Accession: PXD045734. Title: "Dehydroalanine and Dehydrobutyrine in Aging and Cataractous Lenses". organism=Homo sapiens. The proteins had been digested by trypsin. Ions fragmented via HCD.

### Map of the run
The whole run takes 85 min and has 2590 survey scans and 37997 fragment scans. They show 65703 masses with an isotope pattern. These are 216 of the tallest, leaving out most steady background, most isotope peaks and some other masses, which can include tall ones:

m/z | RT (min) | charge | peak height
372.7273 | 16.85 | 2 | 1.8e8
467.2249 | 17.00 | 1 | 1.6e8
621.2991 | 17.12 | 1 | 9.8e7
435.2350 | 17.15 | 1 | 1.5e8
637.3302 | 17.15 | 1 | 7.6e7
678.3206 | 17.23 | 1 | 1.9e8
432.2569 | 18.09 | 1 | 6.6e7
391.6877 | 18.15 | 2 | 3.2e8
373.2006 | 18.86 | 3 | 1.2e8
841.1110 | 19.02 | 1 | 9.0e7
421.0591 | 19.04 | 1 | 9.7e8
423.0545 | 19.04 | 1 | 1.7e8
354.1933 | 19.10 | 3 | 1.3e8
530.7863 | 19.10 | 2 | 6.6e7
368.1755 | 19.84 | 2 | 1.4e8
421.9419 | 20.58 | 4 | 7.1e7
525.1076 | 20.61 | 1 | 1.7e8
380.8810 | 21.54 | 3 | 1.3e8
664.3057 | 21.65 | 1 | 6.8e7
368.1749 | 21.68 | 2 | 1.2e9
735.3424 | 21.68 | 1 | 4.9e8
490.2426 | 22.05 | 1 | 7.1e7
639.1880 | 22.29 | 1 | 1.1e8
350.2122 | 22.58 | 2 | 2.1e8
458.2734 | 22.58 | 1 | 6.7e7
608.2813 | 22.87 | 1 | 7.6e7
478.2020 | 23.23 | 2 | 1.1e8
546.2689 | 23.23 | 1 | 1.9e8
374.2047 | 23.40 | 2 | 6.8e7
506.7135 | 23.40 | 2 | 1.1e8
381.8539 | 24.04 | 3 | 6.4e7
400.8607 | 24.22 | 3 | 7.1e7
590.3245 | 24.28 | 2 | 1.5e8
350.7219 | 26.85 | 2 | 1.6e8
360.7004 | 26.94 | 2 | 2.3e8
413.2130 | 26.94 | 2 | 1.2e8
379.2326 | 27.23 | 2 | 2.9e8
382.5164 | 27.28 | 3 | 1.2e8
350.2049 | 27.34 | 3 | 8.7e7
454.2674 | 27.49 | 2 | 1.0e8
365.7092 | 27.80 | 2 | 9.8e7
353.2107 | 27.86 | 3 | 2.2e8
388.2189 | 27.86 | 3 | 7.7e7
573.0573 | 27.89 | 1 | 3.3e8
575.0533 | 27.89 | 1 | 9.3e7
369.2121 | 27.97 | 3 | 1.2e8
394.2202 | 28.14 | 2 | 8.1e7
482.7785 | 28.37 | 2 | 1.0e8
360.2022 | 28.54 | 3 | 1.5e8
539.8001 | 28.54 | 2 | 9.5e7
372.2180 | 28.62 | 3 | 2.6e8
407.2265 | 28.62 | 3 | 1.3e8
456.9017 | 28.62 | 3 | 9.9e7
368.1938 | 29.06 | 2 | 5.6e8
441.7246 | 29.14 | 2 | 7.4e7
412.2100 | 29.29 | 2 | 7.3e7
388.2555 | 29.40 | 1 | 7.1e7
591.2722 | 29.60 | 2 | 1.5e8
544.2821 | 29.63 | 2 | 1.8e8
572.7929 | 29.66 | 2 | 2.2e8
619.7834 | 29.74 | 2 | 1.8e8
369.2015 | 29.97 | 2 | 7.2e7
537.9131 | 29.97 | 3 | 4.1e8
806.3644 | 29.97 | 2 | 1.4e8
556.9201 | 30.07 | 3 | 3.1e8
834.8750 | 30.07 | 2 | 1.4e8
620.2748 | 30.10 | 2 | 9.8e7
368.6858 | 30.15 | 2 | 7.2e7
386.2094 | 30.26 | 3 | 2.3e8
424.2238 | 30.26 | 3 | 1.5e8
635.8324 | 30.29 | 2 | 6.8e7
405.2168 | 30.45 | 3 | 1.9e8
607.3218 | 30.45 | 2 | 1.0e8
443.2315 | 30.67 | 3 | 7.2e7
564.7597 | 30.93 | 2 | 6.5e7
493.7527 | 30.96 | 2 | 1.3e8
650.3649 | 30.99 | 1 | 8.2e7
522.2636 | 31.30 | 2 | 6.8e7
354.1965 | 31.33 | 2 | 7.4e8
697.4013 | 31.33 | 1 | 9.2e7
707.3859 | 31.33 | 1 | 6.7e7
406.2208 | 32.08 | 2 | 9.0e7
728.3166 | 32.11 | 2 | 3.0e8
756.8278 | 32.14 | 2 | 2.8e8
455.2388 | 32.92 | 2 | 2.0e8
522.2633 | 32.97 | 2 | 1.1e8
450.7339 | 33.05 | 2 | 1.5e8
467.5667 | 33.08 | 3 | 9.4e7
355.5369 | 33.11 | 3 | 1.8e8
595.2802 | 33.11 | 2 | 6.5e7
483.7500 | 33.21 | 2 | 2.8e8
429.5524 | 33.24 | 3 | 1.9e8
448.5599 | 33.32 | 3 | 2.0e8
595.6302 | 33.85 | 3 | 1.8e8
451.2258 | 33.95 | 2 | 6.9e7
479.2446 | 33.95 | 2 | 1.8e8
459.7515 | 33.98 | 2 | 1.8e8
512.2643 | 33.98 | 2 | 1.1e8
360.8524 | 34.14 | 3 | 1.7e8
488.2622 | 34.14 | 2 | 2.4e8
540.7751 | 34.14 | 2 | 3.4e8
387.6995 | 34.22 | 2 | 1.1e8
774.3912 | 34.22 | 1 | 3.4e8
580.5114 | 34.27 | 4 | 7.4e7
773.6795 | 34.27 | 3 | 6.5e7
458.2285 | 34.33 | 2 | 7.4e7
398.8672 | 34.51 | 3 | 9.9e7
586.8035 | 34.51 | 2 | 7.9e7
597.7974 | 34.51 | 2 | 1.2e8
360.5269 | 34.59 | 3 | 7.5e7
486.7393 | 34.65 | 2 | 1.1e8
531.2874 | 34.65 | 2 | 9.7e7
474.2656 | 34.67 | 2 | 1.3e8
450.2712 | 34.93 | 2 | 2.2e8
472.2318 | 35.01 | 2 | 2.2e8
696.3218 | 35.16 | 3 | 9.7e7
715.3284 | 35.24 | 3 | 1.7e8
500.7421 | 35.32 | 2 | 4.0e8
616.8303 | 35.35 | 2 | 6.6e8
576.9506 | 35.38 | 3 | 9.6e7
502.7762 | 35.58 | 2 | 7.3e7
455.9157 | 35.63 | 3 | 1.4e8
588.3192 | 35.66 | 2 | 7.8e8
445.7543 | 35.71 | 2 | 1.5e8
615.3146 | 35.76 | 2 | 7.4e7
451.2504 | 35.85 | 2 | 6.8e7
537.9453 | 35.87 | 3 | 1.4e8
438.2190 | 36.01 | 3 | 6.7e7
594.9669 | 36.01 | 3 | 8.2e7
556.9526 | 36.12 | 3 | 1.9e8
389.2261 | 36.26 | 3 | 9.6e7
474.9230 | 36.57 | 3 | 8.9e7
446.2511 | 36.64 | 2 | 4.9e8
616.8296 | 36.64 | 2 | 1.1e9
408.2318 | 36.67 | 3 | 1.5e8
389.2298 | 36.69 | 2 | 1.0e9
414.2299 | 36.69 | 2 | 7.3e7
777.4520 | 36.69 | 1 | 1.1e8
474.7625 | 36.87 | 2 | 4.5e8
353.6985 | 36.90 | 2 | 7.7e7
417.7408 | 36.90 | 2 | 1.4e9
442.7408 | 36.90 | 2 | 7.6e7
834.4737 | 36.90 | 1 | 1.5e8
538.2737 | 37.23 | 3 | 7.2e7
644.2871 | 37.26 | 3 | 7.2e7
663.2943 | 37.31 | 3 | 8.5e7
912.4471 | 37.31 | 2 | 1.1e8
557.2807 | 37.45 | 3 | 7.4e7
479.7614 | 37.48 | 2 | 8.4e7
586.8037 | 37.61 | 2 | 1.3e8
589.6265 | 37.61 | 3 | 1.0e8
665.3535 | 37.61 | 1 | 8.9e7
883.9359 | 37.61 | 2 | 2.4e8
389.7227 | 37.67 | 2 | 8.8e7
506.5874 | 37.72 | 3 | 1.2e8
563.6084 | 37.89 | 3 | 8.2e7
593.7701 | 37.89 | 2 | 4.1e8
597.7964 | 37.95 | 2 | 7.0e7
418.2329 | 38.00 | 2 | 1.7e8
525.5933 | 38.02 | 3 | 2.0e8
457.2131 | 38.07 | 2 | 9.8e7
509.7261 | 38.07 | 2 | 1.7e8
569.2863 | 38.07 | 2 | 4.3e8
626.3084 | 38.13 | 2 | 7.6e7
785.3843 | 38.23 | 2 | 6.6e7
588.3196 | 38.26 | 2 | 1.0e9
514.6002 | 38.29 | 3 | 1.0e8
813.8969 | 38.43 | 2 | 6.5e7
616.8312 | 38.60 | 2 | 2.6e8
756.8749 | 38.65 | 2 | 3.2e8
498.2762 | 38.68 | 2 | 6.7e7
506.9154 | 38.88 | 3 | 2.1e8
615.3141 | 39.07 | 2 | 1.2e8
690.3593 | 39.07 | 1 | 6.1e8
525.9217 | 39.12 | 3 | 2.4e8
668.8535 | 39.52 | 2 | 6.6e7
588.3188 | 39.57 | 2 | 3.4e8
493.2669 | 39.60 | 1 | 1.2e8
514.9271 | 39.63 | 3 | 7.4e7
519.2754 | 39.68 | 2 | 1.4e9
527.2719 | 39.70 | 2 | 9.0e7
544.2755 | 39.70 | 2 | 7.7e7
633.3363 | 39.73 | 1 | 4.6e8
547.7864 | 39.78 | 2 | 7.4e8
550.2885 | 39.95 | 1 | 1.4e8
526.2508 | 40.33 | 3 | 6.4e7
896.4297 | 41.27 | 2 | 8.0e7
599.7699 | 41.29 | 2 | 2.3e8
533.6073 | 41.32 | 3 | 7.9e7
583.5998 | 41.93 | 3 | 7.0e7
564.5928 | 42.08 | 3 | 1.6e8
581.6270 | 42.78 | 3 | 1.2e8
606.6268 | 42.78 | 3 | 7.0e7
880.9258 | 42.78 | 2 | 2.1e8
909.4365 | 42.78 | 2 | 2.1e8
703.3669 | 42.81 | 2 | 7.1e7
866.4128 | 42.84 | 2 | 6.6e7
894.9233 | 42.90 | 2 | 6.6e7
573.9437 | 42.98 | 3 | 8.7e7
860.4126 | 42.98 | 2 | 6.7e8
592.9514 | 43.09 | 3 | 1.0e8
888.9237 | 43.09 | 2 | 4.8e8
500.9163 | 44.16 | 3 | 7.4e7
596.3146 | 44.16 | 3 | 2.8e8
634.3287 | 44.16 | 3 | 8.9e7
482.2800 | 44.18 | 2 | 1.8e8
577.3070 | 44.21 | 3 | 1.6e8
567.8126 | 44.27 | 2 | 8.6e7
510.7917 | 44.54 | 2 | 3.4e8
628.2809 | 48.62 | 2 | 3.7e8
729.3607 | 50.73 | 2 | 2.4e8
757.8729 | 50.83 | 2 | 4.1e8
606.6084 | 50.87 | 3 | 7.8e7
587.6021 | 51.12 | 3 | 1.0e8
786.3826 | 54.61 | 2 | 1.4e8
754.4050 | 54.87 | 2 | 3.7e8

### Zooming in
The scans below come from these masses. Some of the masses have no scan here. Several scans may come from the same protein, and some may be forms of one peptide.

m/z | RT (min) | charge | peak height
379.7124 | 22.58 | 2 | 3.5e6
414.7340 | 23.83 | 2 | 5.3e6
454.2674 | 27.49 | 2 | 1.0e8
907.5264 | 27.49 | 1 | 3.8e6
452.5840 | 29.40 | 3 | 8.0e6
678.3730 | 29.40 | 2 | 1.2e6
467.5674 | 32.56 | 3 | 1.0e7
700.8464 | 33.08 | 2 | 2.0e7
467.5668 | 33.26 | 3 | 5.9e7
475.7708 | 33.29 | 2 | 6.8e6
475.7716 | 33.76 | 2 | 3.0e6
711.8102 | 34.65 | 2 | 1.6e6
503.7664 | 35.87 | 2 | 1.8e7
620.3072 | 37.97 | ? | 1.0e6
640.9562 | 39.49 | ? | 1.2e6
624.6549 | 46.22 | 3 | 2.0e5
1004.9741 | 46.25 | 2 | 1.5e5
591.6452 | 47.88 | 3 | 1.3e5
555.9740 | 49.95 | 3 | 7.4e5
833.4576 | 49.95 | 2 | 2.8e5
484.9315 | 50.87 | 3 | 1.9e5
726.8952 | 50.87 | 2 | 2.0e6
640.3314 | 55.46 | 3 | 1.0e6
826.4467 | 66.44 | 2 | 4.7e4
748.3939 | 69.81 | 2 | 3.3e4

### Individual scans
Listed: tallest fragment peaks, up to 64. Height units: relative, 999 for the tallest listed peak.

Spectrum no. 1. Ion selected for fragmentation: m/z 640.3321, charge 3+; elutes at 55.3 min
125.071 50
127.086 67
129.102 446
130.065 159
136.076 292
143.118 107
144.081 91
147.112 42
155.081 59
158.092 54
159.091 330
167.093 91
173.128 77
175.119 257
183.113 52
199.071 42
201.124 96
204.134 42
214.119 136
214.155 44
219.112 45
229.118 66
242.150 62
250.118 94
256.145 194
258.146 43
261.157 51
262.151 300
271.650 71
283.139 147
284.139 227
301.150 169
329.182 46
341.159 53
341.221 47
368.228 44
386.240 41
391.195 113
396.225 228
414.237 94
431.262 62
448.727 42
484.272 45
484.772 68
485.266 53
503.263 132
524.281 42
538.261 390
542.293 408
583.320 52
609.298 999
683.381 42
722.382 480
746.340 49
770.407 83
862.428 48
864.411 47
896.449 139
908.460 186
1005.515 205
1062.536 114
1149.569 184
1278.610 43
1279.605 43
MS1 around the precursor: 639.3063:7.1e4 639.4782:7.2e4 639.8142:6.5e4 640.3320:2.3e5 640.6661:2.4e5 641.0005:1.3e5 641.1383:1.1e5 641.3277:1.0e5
Rank 1: [+57.0215]-VGSIQVESGPWLAFESR (confidence 0.70)
Source protein: Beta-crystallin B3 (CRYBB3, P26998), if the peptide is right
Fragment annotation: 609.30 [y5]; 722.38 [y6]; 129.10 [a1]; 542.29 [b5]; 538.26 [y4]; 159.09 [immonium W]; 262.15 [y2]; 175.12 [y1]; 396.23 [b4-H2O]; 284.14 [int. PW]; 1005.52 [y8]; 256.15 [int. PW-CO]; 908.46 [y7]; 1149.57 [y10]; 301.15 [b3]; 283.14 [b3-H2O]; 896.45 [b9-H2O]; 214.12 [b2]; 503.26 [y8^2]; 1062.54 [y9]; 391.20 [y3]; 201.12 [int. SI]; 414.24 [b4]; 770.41 [b7]; 173.13 [int. SI-CO]; 127.09 [int. GP-CO]; 229.12 [int. VE]; 242.15 [int. IQ]; 155.08 [int. GP]; 158.09 [y1-NH3]; 341.16 [int. GPW]; 183.11 [int. SI-H2O]; 341.22 [int. IQV]; 329.18 [int. SIQ]; 219.11 [int. AF]; 214.16 [int. IQ-CO]; 1279.61 [y11+i]; 258.15 [int. GSI]; 1278.61 [y11]; 524.28 [b5-H2O]; 386.24 [a4]

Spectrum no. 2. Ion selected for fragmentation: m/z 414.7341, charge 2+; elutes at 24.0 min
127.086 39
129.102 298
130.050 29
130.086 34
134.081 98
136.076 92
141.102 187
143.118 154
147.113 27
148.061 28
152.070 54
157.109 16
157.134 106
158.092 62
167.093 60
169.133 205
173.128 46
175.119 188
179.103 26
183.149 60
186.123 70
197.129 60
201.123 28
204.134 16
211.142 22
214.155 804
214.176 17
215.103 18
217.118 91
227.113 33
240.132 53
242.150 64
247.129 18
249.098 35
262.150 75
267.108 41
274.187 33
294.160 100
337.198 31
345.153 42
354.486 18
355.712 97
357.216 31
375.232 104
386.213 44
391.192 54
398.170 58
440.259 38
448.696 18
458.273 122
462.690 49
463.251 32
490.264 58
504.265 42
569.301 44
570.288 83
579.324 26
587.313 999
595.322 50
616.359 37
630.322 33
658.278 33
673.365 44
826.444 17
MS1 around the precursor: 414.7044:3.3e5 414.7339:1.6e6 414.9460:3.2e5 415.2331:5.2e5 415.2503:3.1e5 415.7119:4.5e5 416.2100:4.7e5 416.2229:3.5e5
Rank 1: none found

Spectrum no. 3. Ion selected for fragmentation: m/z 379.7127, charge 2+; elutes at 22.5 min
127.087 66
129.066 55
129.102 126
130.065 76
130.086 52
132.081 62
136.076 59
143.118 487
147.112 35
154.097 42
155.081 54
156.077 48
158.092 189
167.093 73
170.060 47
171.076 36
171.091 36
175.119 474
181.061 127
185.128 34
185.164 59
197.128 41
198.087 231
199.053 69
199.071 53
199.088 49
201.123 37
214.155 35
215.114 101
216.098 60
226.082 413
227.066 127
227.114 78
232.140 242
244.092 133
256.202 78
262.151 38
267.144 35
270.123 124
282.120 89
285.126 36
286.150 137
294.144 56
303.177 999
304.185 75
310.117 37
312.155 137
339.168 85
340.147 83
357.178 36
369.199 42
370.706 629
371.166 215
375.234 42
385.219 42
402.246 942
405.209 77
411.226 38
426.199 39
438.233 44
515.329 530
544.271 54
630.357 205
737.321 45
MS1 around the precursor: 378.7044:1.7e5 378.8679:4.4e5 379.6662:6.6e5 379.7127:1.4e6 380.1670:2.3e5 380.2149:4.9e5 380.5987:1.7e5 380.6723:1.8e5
Rank 1: QDIVAGR (confidence 0.99)
Source protein: Protein 4.1 (EPB41, P11171)
Fragment annotation: 303.18 [y3]; 402.25 [y4]; 370.71 [precursor-H2O^2]; 515.33 [y5]; 175.12 [y1]; 226.08 [b2-H2O]; 232.14 [y2]; 630.36 [y6]; 158.09 [y1-NH3]; 286.15 [y3-NH3]; 244.09 [b2]; 227.07 [b2-NH3]; 215.11 [y2-NH3]; 339.17 [b3-H2O]; 340.15 [b3-NH3]; 216.10 [a2]; 129.07 [int. AG]; 438.23 [b4-H2O]; 385.22 [y4-NH3]; 357.18 [b3]

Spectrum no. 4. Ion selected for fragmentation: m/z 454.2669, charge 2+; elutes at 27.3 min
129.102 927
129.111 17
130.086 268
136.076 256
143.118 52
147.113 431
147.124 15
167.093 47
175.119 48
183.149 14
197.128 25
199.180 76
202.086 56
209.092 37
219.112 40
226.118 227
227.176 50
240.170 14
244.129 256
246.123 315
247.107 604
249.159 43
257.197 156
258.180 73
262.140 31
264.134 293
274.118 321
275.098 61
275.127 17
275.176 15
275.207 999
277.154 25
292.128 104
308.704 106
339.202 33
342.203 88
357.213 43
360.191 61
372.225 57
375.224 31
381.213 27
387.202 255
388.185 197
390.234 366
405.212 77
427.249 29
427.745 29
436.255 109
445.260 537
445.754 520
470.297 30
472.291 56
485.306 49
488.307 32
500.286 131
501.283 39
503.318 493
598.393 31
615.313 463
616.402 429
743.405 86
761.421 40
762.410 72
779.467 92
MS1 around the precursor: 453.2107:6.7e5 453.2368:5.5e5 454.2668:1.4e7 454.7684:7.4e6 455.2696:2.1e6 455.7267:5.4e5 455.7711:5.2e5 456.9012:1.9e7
Rank 1: QYLLDKK (confidence 0.99)
Source protein: Gamma-crystallin S (CRYGS, P22914)
Fragment annotation: 275.21 [y2]; 129.10 [y1-H2O]; 445.26 [precursor-H2O^2]; 445.75 [precursor-NH3^2]; 503.32 [y4]; 615.31 [b5-H2O]; 147.11 [y1]; 616.40 [y5]; 390.23 [y3]; 274.12 [b2-H2O]; 264.13 [a2]; 130.09 [y1-NH3]; 136.08 [immonium Y]; 244.13 [int. DK]; 387.20 [b3-H2O]; 388.19 [b3-NH3]; 257.20 [y2-H2O]; 500.29 [b4-H2O]; 308.70 [y5^2]; 292.13 [b2]; 779.47 [y6]; 342.20 [int. LLD]; 743.41 [b6-H2O]; 405.21 [b3]; 199.18 [int. LL-CO]; 258.18 [y2-NH3]; 372.23 [y3-H2O]; 227.18 [int. LL]; 485.31 [y4-H2O]; 357.21 [int. LDK]; 249.16 [int. YL-CO]; 761.42 [b6]; 598.39 [y5-H2O]; 470.30 [int. LLDK]; 381.21 [b6^2]; 277.15 [int. YL]

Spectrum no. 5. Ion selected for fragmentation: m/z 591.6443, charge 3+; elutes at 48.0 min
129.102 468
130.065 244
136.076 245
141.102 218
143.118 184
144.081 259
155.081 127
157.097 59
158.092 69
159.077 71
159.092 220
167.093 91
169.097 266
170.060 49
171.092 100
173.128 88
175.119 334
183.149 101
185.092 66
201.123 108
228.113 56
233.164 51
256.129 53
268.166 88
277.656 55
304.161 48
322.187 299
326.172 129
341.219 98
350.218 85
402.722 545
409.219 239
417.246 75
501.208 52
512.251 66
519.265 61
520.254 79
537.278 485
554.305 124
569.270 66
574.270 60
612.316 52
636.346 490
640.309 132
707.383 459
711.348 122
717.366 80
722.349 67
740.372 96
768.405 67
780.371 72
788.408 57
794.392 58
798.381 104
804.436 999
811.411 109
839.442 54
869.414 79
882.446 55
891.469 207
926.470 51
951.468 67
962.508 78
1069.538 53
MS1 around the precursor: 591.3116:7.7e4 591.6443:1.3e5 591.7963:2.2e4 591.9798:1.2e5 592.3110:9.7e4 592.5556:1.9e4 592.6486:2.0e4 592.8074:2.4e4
Rank 1: [+43.0058]-KPIDWGAASPAVQSFR (confidence 0.55)
Source protein: Gamma-crystallin S (CRYGS, P22914), if the peptide is right
Fragment annotation: 804.44 [y7]; 402.72 [y7^2]; 636.35 [y5]; 537.28 [y4]; 707.38 [y6]; 175.12 [y1]; 322.19 [y2]; 169.10 [int. PA]; 409.22 [y3]; 159.09 [immonium W]; 141.10 [int. PA-CO]; 891.47 [y8]; 640.31 [int. PIDWGA]; 326.17 [int. PID]; 811.41 [b7]; 740.37 [b6]; 268.17 [int. PAV]; 717.37 [b14-H2O^2]; 520.25 [y4-NH3]; 962.51 [y9]; 159.08 [int. AS]; 158.09 [y1-NH3]; 951.47 [b9-H2O]; 185.09 [int. SP]; 512.25 [int. PIDW]; 569.27 [int. PIDWG]; 519.27 [y4-H2O]; 157.10 [int. SP-CO]; 882.45 [b8]; 256.13 [int. ASP]

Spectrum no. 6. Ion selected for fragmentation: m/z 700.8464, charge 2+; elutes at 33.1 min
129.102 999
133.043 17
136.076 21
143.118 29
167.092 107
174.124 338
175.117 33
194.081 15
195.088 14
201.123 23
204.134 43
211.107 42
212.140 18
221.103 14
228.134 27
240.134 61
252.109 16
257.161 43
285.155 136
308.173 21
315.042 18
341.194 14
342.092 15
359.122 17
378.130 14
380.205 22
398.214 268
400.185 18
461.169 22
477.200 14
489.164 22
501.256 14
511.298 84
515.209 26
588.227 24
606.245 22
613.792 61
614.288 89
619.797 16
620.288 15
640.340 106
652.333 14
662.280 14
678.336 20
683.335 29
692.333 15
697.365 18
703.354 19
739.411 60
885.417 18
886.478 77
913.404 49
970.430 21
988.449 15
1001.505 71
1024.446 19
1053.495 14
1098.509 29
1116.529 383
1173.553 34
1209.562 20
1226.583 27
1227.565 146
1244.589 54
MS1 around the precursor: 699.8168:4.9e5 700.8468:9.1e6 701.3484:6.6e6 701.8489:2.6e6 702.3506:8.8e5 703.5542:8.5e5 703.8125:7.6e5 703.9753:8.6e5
Rank 1: [+57.0215]-TM[+15.9949]ENLVELHNK (confidence 0.35)
Source protein: Tubby-related protein 3 (TULP3, O75386), if the peptide is right
Fragment annotation: 129.10 [y1-H2O]; 398.21 [y3]; 640.34 [y5]; 511.30 [y4]; 739.41 [y6]; 380.21 [y3-H2O]; 692.33 [precursor-NH3^2]; 662.28 [b5]

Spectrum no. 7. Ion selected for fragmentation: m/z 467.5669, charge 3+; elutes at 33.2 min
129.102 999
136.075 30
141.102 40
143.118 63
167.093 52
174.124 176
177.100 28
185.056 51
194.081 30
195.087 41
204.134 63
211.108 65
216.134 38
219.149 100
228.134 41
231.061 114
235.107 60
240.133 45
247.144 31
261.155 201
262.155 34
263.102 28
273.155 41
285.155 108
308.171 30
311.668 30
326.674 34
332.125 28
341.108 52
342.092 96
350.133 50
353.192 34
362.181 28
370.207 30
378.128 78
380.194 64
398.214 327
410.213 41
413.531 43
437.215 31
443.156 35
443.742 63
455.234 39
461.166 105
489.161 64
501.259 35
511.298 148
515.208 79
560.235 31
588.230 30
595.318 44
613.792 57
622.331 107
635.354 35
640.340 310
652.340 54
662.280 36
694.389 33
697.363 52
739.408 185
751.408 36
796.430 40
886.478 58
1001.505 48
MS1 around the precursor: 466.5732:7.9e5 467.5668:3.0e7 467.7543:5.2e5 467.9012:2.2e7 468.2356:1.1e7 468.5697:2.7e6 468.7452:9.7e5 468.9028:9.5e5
Rank 1: [+57.0215]-TM[+15.9949]ENLVELHNK (confidence 0.65)
Source protein: Tubby-related protein 3 (TULP3, O75386), if the peptide is right
Fragment annotation: 129.10 [y1-H2O]; 398.21 [y3]; 640.34 [y5]; 261.16 [y2]; 739.41 [y6]; 511.30 [y4]; 622.33 [y5-H2O]; 380.19 [int. ELH]; 662.28 [b5]; 370.21 [y6^2]; 311.67 [y5-H2O^2]; 362.18 [int. ELH-H2O]

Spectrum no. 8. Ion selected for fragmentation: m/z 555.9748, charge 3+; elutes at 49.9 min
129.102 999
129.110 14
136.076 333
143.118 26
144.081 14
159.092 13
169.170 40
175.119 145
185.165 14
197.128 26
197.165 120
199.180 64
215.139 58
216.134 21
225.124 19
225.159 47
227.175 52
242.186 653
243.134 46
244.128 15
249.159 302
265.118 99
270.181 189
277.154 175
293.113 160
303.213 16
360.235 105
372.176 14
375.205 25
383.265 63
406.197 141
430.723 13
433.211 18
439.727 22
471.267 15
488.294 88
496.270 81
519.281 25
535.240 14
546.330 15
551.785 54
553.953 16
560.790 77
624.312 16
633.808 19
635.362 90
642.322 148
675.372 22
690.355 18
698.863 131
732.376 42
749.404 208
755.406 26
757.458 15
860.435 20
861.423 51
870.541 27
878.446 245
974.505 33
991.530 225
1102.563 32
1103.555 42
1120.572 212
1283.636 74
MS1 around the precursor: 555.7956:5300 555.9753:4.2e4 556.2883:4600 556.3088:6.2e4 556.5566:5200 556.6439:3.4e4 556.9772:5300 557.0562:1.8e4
Rank 1: [+57.0215]-VILYELENFQGKR (confidence 0.85)
Source protein: Beta-crystallin B3 (CRYBB3, P26998)
Fragment annotation: 129.10 [a1]; 242.19 [a2]; 136.08 [immonium Y]; 249.16 [int. LY-CO]; 878.45 [y7]; 991.53 [y8]; 1120.57 [y9]; 749.40 [y6]; 270.18 [b2]; 277.15 [int. LY]; 293.11 [int. YE]; 642.32 [y10^2]; 175.12 [y1]; 406.20 [int. LYE]; 698.86 [y11^2]; 360.24 [y3]; 265.12 [int. YE-CO]; 635.36 [y5]; 488.29 [y4]; 496.27 [y8^2]; 560.79 [y9^2]; 1283.64 [y10]; 199.18 [int. IL-CO]; 383.27 [b3]; 215.14 [int. EL-CO]; 551.79 [y9-H2O^2]; 227.18 [int. IL]; 861.42 [y7-NH3]; 243.13 [int. EL]; 1103.56 [y9-NH3]; 732.38 [y6-NH3]; 974.51 [y8-NH3]; 1102.56 [y9-H2O]; 755.41 [y12^2]; 519.28 [int. ILYE]; 375.21 [y6^2]; 675.37 [b5]; 439.73 [y7^2]; 860.44 [y7-H2O]; 633.81 [y10-NH3^2]; 225.12 [int. EL-H2O]; 690.36 [y11-NH3^2]; 303.21 [y2]; 471.27 [y4-NH3]; 546.33 [b4]; 535.24 [int. YELE]; 372.18 [int. ELE]; 430.72 [y7-H2O^2]

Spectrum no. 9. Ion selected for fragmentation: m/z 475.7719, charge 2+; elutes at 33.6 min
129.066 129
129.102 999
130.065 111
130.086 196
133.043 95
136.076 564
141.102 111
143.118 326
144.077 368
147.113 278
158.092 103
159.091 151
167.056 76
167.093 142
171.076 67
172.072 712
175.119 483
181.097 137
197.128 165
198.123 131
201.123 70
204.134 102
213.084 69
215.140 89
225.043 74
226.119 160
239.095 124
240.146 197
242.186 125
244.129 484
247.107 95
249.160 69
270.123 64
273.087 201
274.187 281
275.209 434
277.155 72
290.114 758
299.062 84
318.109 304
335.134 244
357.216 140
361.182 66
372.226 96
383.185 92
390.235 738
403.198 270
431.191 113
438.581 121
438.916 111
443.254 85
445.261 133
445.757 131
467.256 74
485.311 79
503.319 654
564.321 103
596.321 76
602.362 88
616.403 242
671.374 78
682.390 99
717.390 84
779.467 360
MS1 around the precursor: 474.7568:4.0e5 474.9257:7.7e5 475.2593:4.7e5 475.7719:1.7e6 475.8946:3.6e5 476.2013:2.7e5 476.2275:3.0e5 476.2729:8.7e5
Against scan 4, the neutral mass is about 43.01 Da heavier. Recurring here: scan 4's y1, y2, y3, y4, y5 and y6. Moved by the same mass: scan 4's b2 to 335.13.
Rank 1: [+43.0058]-QYLLDKK (confidence 0.90)
Source protein: Gamma-crystallin S (CRYGS, P22914)
Fragment annotation: 129.10 [y1-H2O]; 390.24 [y3]; 172.07 [b1]; 503.32 [y4]; 136.08 [immonium Y]; 244.13 [int. DK]; 275.21 [y2]; 144.08 [a1]; 779.47 [y6]; 318.11 [b2-NH3]; 147.11 [y1]; 335.13 [b2]; 616.40 [y5]; 130.09 [y1-NH3]; 357.22 [int. LDK]; 431.19 [b3-NH3]; 372.23 [y3-H2O]; 485.31 [y4-H2O]; 467.26 [precursor-NH3^2]; 277.16 [int. YL]; 249.16 [int. YL-CO]

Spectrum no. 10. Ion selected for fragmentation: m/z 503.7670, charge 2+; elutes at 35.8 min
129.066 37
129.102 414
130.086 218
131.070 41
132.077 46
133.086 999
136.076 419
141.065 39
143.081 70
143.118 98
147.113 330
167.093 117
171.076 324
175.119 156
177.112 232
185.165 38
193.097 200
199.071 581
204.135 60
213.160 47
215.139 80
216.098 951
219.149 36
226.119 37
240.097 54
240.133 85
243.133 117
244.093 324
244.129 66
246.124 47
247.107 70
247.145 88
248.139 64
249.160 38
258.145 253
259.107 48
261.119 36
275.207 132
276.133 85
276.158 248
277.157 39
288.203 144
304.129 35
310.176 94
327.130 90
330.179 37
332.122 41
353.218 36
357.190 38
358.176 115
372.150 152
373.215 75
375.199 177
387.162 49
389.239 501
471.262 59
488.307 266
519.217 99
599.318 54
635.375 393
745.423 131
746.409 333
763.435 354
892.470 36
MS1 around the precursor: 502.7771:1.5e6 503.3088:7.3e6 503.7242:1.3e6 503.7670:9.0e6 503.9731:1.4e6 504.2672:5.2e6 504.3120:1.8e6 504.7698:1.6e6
Rank 1: [+57.0215]-GEQFVLEK (confidence 0.80) / GE[+57.0215]QFVLEK (confidence 0.05)
Same sequence; the site is what is uncertain.
Source protein: Beta-crystallin B3 (CRYBB3, P26998)
Fragment annotation (top candidate): 216.10 [a2]; 389.24 [y3]; 129.10 [y1-H2O]; 635.38 [y5]; 763.44 [y6]; 746.41 [y6-NH3]; 147.11 [y1]; 244.09 [b2]; 488.31 [y4]; 258.15 [y2-H2O]; 276.16 [y2]; 130.09 [y1-NH3]; 375.20 [int. QFV]; 372.15 [b3]; 745.42 [y6-H2O]; 243.13 [int. LE]; 519.22 [b4]; 247.15 [int. FV]; 276.13 [int. QF]; 215.14 [int. LE-CO]; 373.22 [y6-H2O^2]; 248.14 [int. QF-CO]; 213.16 [int. VL]; 185.17 [int. VL-CO]; 892.47 [y7]; 219.15 [int. FV-CO]

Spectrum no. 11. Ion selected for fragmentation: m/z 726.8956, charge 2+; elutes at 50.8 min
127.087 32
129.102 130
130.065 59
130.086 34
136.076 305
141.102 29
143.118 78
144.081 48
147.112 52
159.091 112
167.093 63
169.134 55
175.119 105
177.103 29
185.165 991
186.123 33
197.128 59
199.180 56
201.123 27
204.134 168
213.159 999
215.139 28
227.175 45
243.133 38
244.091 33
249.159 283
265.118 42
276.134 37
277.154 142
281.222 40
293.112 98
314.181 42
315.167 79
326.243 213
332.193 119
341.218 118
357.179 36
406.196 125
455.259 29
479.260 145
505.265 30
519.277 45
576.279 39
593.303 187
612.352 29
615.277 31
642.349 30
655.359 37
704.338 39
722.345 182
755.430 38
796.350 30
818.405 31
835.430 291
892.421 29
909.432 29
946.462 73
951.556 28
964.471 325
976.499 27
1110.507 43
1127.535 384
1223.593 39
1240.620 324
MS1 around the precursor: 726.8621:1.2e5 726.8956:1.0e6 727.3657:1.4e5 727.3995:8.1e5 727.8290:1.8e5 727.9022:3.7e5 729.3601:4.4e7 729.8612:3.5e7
Rank 1: VILYELENFQGK (confidence 0.99)
Source protein: Beta-crystallin B3 (CRYBB3, P26998)
Fragment annotation: 213.16 [b2]; 185.17 [a2]; 1127.54 [y9]; 964.47 [y8]; 1240.62 [y10]; 136.08 [immonium Y]; 835.43 [y7]; 249.16 [int. LY-CO]; 326.24 [b3]; 593.30 [y5]; 722.35 [y6]; 204.13 [y2]; 479.26 [y4]; 277.15 [int. LY]; 129.10 [y1-H2O]; 406.20 [int. LYE]; 332.19 [y3]; 293.11 [int. YE]; 315.17 [y3-NH3]; 946.46 [y8-H2O]; 199.18 [int. IL-CO]; 147.11 [y1]; 227.18 [int. IL]; 519.28 [int. ILYE]; 1110.51 [y9-NH3]; 265.12 [int. YE-CO]; 314.18 [y3-H2O]; 704.34 [y6-H2O]; 576.28 [y5-NH3]; 1223.59 [y10-NH3]; 243.13 [int. EL]; 276.13 [int. FQ]; 357.18 [int. LEN]; 130.09 [y1-NH3]; 186.12 [y2-H2O]; 244.09 [int. EN]; 818.41 [y7-NH3]; 215.14 [int. EL-CO]

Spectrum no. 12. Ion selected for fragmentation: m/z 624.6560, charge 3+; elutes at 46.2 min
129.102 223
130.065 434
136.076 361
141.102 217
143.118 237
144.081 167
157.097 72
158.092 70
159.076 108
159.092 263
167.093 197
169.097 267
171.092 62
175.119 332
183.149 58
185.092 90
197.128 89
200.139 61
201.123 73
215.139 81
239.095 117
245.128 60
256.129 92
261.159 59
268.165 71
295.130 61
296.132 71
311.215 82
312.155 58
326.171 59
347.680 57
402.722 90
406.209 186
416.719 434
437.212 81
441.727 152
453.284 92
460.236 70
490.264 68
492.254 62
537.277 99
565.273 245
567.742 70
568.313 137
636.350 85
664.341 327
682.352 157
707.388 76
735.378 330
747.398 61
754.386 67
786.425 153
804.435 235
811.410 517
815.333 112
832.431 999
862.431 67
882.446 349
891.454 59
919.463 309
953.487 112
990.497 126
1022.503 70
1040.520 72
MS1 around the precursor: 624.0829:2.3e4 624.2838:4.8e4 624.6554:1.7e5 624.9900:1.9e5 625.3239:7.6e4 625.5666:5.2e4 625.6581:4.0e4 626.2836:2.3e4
Rank 1: [+57.0215]-LM[+15.9949]DALKHASNMLGELR (confidence 0.35)
Source protein: Vacuolar protein sorting-associated protein 35 (VPS35, Q96QK1), if the peptide is right
Fragment annotation: 832.43 [y7]; 416.72 [y7^2]; 882.45 [b7]; 175.12 [y1]; 919.46 [y8]; 143.12 [a1]; 441.73 [b7^2]; 990.50 [y9]; 953.49 [b8]; 1040.52 [b9]; 296.13 [int. HAS]; 158.09 [y1-NH3]; 460.24 [y8^2]; 1022.50 [b9-H2O]

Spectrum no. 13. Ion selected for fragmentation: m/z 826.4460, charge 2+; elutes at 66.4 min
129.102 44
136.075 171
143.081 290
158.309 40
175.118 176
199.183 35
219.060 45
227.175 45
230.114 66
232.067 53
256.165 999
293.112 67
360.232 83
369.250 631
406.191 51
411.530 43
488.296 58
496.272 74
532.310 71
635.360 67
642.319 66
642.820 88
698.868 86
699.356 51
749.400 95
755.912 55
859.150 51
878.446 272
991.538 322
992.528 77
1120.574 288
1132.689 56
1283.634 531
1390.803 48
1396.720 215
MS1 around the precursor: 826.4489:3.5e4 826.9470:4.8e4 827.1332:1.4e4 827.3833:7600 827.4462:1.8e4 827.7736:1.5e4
Relative to scan 8, this peptide measures about 14.03 Da lighter. The peaks in common include scan 8's y6, y7, y8, y8^2, y9, y10, y10^2 and y11^2. Moved by the same mass: scan 8's b3 to 369.25, b4 to 532.31.
Rank 1: [+43.0058]-VILYELENFQGKR (confidence 0.90)
Source protein: Beta-crystallin B3 (CRYBB3, P26998)
Fragment annotation: 256.17 [b2]; 369.25 [b3]; 1283.63 [y10]; 991.54 [y8]; 143.08 [b1]; 1120.57 [y9]; 878.45 [y7]; 1396.72 [y11]; 175.12 [y1]; 136.08 [immonium Y]; 749.40 [y6]; 642.82 [y10^2+i]; 698.87 [y11^2]; 360.23 [y3]; 496.27 [y8^2]; 532.31 [b4]; 635.36 [y5]; 293.11 [int. YE]; 642.32 [y10^2]; 488.30 [y4]; 227.18 [int. IL]

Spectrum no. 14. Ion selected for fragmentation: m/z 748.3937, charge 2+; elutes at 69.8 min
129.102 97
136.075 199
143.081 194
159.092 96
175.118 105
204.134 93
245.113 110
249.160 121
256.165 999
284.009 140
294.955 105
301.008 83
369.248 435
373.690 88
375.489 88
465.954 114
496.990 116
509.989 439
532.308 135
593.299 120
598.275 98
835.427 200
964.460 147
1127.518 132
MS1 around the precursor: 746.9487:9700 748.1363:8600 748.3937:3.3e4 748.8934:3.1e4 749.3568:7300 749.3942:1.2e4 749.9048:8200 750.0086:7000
Compared with scan 11, the neutral mass is about 43.00 Da heavier. Recurring here: scan 11's y2, y5, y7, y8 and y9. Moved by the same mass: scan 11's b3 to 369.25.
Rank 1: [+43.0058]-VILYELENFQGK (confidence 0.90)
Source protein: Beta-crystallin B3 (CRYBB3, P26998)
Fragment annotation: 256.17 [b2]; 369.25 [b3]; 835.43 [y7]; 136.08 [immonium Y]; 143.08 [b1]; 964.46 [y8]; 532.31 [b4]; 1127.52 [y9]; 593.30 [y5]; 129.10 [y1-H2O]; 204.13 [y2]

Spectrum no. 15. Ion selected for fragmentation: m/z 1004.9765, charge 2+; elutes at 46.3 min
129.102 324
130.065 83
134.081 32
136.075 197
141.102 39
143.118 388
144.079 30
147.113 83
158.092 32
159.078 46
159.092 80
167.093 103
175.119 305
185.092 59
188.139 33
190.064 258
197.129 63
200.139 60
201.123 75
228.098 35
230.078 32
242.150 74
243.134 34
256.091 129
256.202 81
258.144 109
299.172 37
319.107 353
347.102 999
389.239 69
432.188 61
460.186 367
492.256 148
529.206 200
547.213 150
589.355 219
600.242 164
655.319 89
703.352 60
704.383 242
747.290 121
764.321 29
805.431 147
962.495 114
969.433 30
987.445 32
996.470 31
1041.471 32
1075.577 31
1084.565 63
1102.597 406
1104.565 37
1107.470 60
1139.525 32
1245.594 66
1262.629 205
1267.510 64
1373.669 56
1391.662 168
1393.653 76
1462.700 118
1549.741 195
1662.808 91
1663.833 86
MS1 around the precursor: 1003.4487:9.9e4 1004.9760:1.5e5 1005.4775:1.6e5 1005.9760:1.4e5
Rank 1: [+57.0215]-C[+57.0215]ELSAEC[+57.0215]PSLTDSLLEK (confidence 0.85) / C[+57.0215]E[+57.0215]LSAEC[+57.0215]PSLTDSLLEK (confidence 0.05)
Same sequence; the site is what is uncertain.
Source protein: Beta-crystallin B3 (CRYBB3, P26998)
Fragment annotation (top candidate): 347.10 [b2]; 1102.60 [y10]; 460.19 [b3]; 319.11 [a2]; 129.10 [y1-H2O]; 190.06 [a1]; 704.38 [y6]; 589.36 [y5]; 1262.63 [y11]; 529.21 [b4-H2O]; 1549.74 [y14]; 1391.66 [y12]; 600.24 [b5-H2O]; 547.21 [b4]; 805.43 [y7]; 747.29 [b6]; 1462.70 [y13]; 258.14 [y2-H2O]; 147.11 [y1]; 201.12 [int. LS]; 389.24 [y3]; 1245.59 [y11-NH3]; 432.19 [a3]; 185.09 [int. PS]; 1373.67 [y12-H2O]; 159.08 [int. SA]; 243.13 [int. EL]

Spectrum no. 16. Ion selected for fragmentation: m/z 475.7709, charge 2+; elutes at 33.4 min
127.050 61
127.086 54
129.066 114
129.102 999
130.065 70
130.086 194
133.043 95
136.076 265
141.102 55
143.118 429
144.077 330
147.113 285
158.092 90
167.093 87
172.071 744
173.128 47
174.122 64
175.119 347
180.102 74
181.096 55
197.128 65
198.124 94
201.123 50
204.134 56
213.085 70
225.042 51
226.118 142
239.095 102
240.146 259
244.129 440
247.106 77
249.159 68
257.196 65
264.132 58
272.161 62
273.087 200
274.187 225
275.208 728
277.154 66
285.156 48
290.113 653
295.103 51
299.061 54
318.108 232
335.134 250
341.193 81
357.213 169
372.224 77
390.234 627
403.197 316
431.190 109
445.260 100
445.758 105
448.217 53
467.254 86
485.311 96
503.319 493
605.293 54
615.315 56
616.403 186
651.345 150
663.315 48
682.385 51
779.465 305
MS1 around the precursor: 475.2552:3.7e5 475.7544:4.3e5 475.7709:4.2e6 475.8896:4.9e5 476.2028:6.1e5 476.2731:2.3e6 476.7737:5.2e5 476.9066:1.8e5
Same precursor as scan 9 and at about the same time. The peaks in common include that scan's b1, b2, y1, y2, y3, y4, y5 and y6.
Rank 1: [+43.0058]-QYLLDKK (confidence 0.90)
Source protein: Gamma-crystallin S (CRYGS, P22914)
Fragment annotation: 129.10 [y1-H2O]; 172.07 [b1]; 275.21 [y2]; 390.23 [y3]; 503.32 [y4]; 244.13 [int. DK]; 144.08 [a1]; 779.47 [y6]; 147.11 [y1]; 136.08 [immonium Y]; 335.13 [b2]; 318.11 [b2-NH3]; 130.09 [y1-NH3]; 616.40 [y5]; 357.21 [int. LDK]; 431.19 [b3-NH3]; 485.31 [y4-H2O]; 467.25 [precursor-NH3^2]; 372.22 [y3-H2O]; 249.16 [int. YL-CO]; 277.15 [int. YL]; 257.20 [y2-H2O]; 448.22 [b3]

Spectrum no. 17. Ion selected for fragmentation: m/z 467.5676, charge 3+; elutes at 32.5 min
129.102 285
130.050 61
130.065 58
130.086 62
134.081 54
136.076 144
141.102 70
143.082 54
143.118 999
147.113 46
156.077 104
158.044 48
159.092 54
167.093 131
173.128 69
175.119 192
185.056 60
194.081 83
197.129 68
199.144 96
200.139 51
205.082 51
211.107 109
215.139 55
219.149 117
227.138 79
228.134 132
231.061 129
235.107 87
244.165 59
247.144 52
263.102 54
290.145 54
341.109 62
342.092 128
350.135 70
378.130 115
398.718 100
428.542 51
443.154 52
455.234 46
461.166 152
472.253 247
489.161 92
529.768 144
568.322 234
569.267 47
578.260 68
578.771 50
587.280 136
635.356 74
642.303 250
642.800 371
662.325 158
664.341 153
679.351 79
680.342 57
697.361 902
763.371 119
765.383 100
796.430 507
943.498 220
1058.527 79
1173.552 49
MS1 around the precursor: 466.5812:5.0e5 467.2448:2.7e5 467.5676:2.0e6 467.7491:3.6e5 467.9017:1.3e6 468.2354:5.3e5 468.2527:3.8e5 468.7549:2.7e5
Rank 1: TM[+15.9949]ENLVELH[+57.0215]NK (confidence 0.75)
Source protein: Tubby-related protein 3 (TULP3, O75386), if the peptide is right
Fragment annotation: 697.36 [y5]; 796.43 [y6]; 129.10 [y1-H2O]; 568.32 [y4]; 378.13 [b3]; 398.72 [y6^2]; 679.35 [y5-H2O]; 350.14 [a3]; 130.09 [y1-NH3]; 680.34 [y5-NH3]; 455.23 [y3]; 147.11 [y1]

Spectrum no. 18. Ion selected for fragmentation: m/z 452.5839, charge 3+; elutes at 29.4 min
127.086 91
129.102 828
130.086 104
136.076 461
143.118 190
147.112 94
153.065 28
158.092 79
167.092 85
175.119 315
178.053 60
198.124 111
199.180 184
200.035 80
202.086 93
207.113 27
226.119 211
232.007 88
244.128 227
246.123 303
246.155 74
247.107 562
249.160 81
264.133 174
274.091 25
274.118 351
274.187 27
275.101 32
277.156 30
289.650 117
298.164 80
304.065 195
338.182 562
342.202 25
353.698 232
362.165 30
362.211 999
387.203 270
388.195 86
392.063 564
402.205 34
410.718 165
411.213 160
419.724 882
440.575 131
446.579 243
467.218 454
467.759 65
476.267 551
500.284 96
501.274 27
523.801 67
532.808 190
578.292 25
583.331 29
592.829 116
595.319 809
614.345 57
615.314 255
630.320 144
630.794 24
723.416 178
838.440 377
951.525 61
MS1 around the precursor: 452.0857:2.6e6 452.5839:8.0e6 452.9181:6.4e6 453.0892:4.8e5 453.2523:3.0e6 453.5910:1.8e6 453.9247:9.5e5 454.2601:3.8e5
Compared with scan 4, the neutral mass is about 448.21 Da heavier. Moved by the same mass, divided by the ion's charge: that scan's y1 to 595.32 (y4 here), y2 to 723.42 (y5 here), y3 to 838.44 (y6 here), y4 to 951.53 (y7 here), y5^2 to 532.81 (y8^2 here).
Rank 1: QYLLDKKEYR (confidence 0.99)
Source protein: Gamma-crystallin S (CRYGS, P22914)
Fragment annotation: 362.21 [y5^2]; 419.72 [y6^2]; 595.32 [y4]; 338.18 [y2]; 476.27 [y7^2]; 136.08 [immonium Y]; 838.44 [y6]; 274.12 [b2-H2O]; 175.12 [y1]; 387.20 [b3-H2O]; 615.31 [b5-H2O]; 446.58 [precursor-H2O^3]; 353.70 [y5-NH3^2]; 244.13 [int. DK]; 532.81 [y8^2]; 723.42 [y5]; 264.13 [a2]; 410.72 [y6-H2O^2]; 411.21 [y6-NH3^2]; 289.65 [y4-NH3^2]; 500.28 [b4-H2O]; 249.16 [int. YL-CO]; 298.16 [y4^2]; 158.09 [y1-NH3]; 523.80 [y8-H2O^2]; 951.53 [y7]; 614.35 [y9^2]; 275.10 [b2-NH3]; 277.16 [int. YL]; 501.27 [b4-NH3]; 578.29 [y4-NH3]; 342.20 [int. LLD]

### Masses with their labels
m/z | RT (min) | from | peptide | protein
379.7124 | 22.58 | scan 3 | QDIVAGR | EPB41
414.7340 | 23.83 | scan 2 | not assigned | -
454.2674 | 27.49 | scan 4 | QYLLDKK | CRYGS
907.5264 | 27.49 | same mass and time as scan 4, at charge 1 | QYLLDKK | CRYGS
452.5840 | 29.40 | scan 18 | QYLLDKKEYR | CRYGS
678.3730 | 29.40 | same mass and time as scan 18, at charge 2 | QYLLDKKEYR | CRYGS
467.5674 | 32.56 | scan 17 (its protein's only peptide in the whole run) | TM[+15.9949]ENLVELH[+57.0215]NK (uncertain) | TULP3, if the peptide is right (rests on one peptide)
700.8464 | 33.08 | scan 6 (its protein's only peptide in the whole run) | [+57.0215]-TM[+15.9949]ENLVELHNK (only a guess) | TULP3, if the peptide is right (rests on one peptide)
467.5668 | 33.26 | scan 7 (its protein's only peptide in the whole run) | [+57.0215]-TM[+15.9949]ENLVELHNK (uncertain) | TULP3, if the peptide is right (rests on one peptide)
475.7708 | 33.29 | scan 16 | [+43.0058]-QYLLDKK | CRYGS
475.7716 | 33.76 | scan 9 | [+43.0058]-QYLLDKK | CRYGS
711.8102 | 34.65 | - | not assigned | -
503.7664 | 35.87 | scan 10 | [+57.0215]-GEQFVLEK (site uncertain) | CRYBB3
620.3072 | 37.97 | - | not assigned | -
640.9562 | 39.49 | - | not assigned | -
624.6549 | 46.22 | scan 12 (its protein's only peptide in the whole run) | [+57.0215]-LM[+15.9949]DALKHASNMLGELR (only a guess) | VPS35, if the peptide is right (rests on one peptide)
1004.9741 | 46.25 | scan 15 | [+57.0215]-C[+57.0215]ELSAEC[+57.0215]PSLTDSLLEK (site uncertain) | CRYBB3
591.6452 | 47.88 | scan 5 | [+43.0058]-KPIDWGAASPAVQSFR (uncertain) | CRYGS, if the peptide is right
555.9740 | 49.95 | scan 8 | [+57.0215]-VILYELENFQGKR | CRYBB3
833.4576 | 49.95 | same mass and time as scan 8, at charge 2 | [+57.0215]-VILYELENFQGKR | CRYBB3
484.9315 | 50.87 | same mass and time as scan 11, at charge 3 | VILYELENFQGK | CRYBB3
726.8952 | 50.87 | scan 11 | VILYELENFQGK | CRYBB3
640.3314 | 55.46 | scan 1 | [+57.0215]-VGSIQVESGPWLAFESR (uncertain) | CRYBB3, if the peptide is right
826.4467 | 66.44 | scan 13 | [+43.0058]-VILYELENFQGKR | CRYBB3
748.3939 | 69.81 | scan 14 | [+43.0058]-VILYELENFQGK | CRYBB3

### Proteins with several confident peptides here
- Scans 4, 9, 16 and 18: 2 peptides of Gamma-crystallin S (CRYGS, P22914). These scans cover residues 149-158 of its 178 residues. Scan 5 may belong here too.
- Scans 8, 10, 11, 13, 14 and 15: 4 peptides of Beta-crystallin B3 (CRYBB3, P26998). These scans cover residues 26-55 and 76-83 of its 211 residues. Scan 1 may belong here too.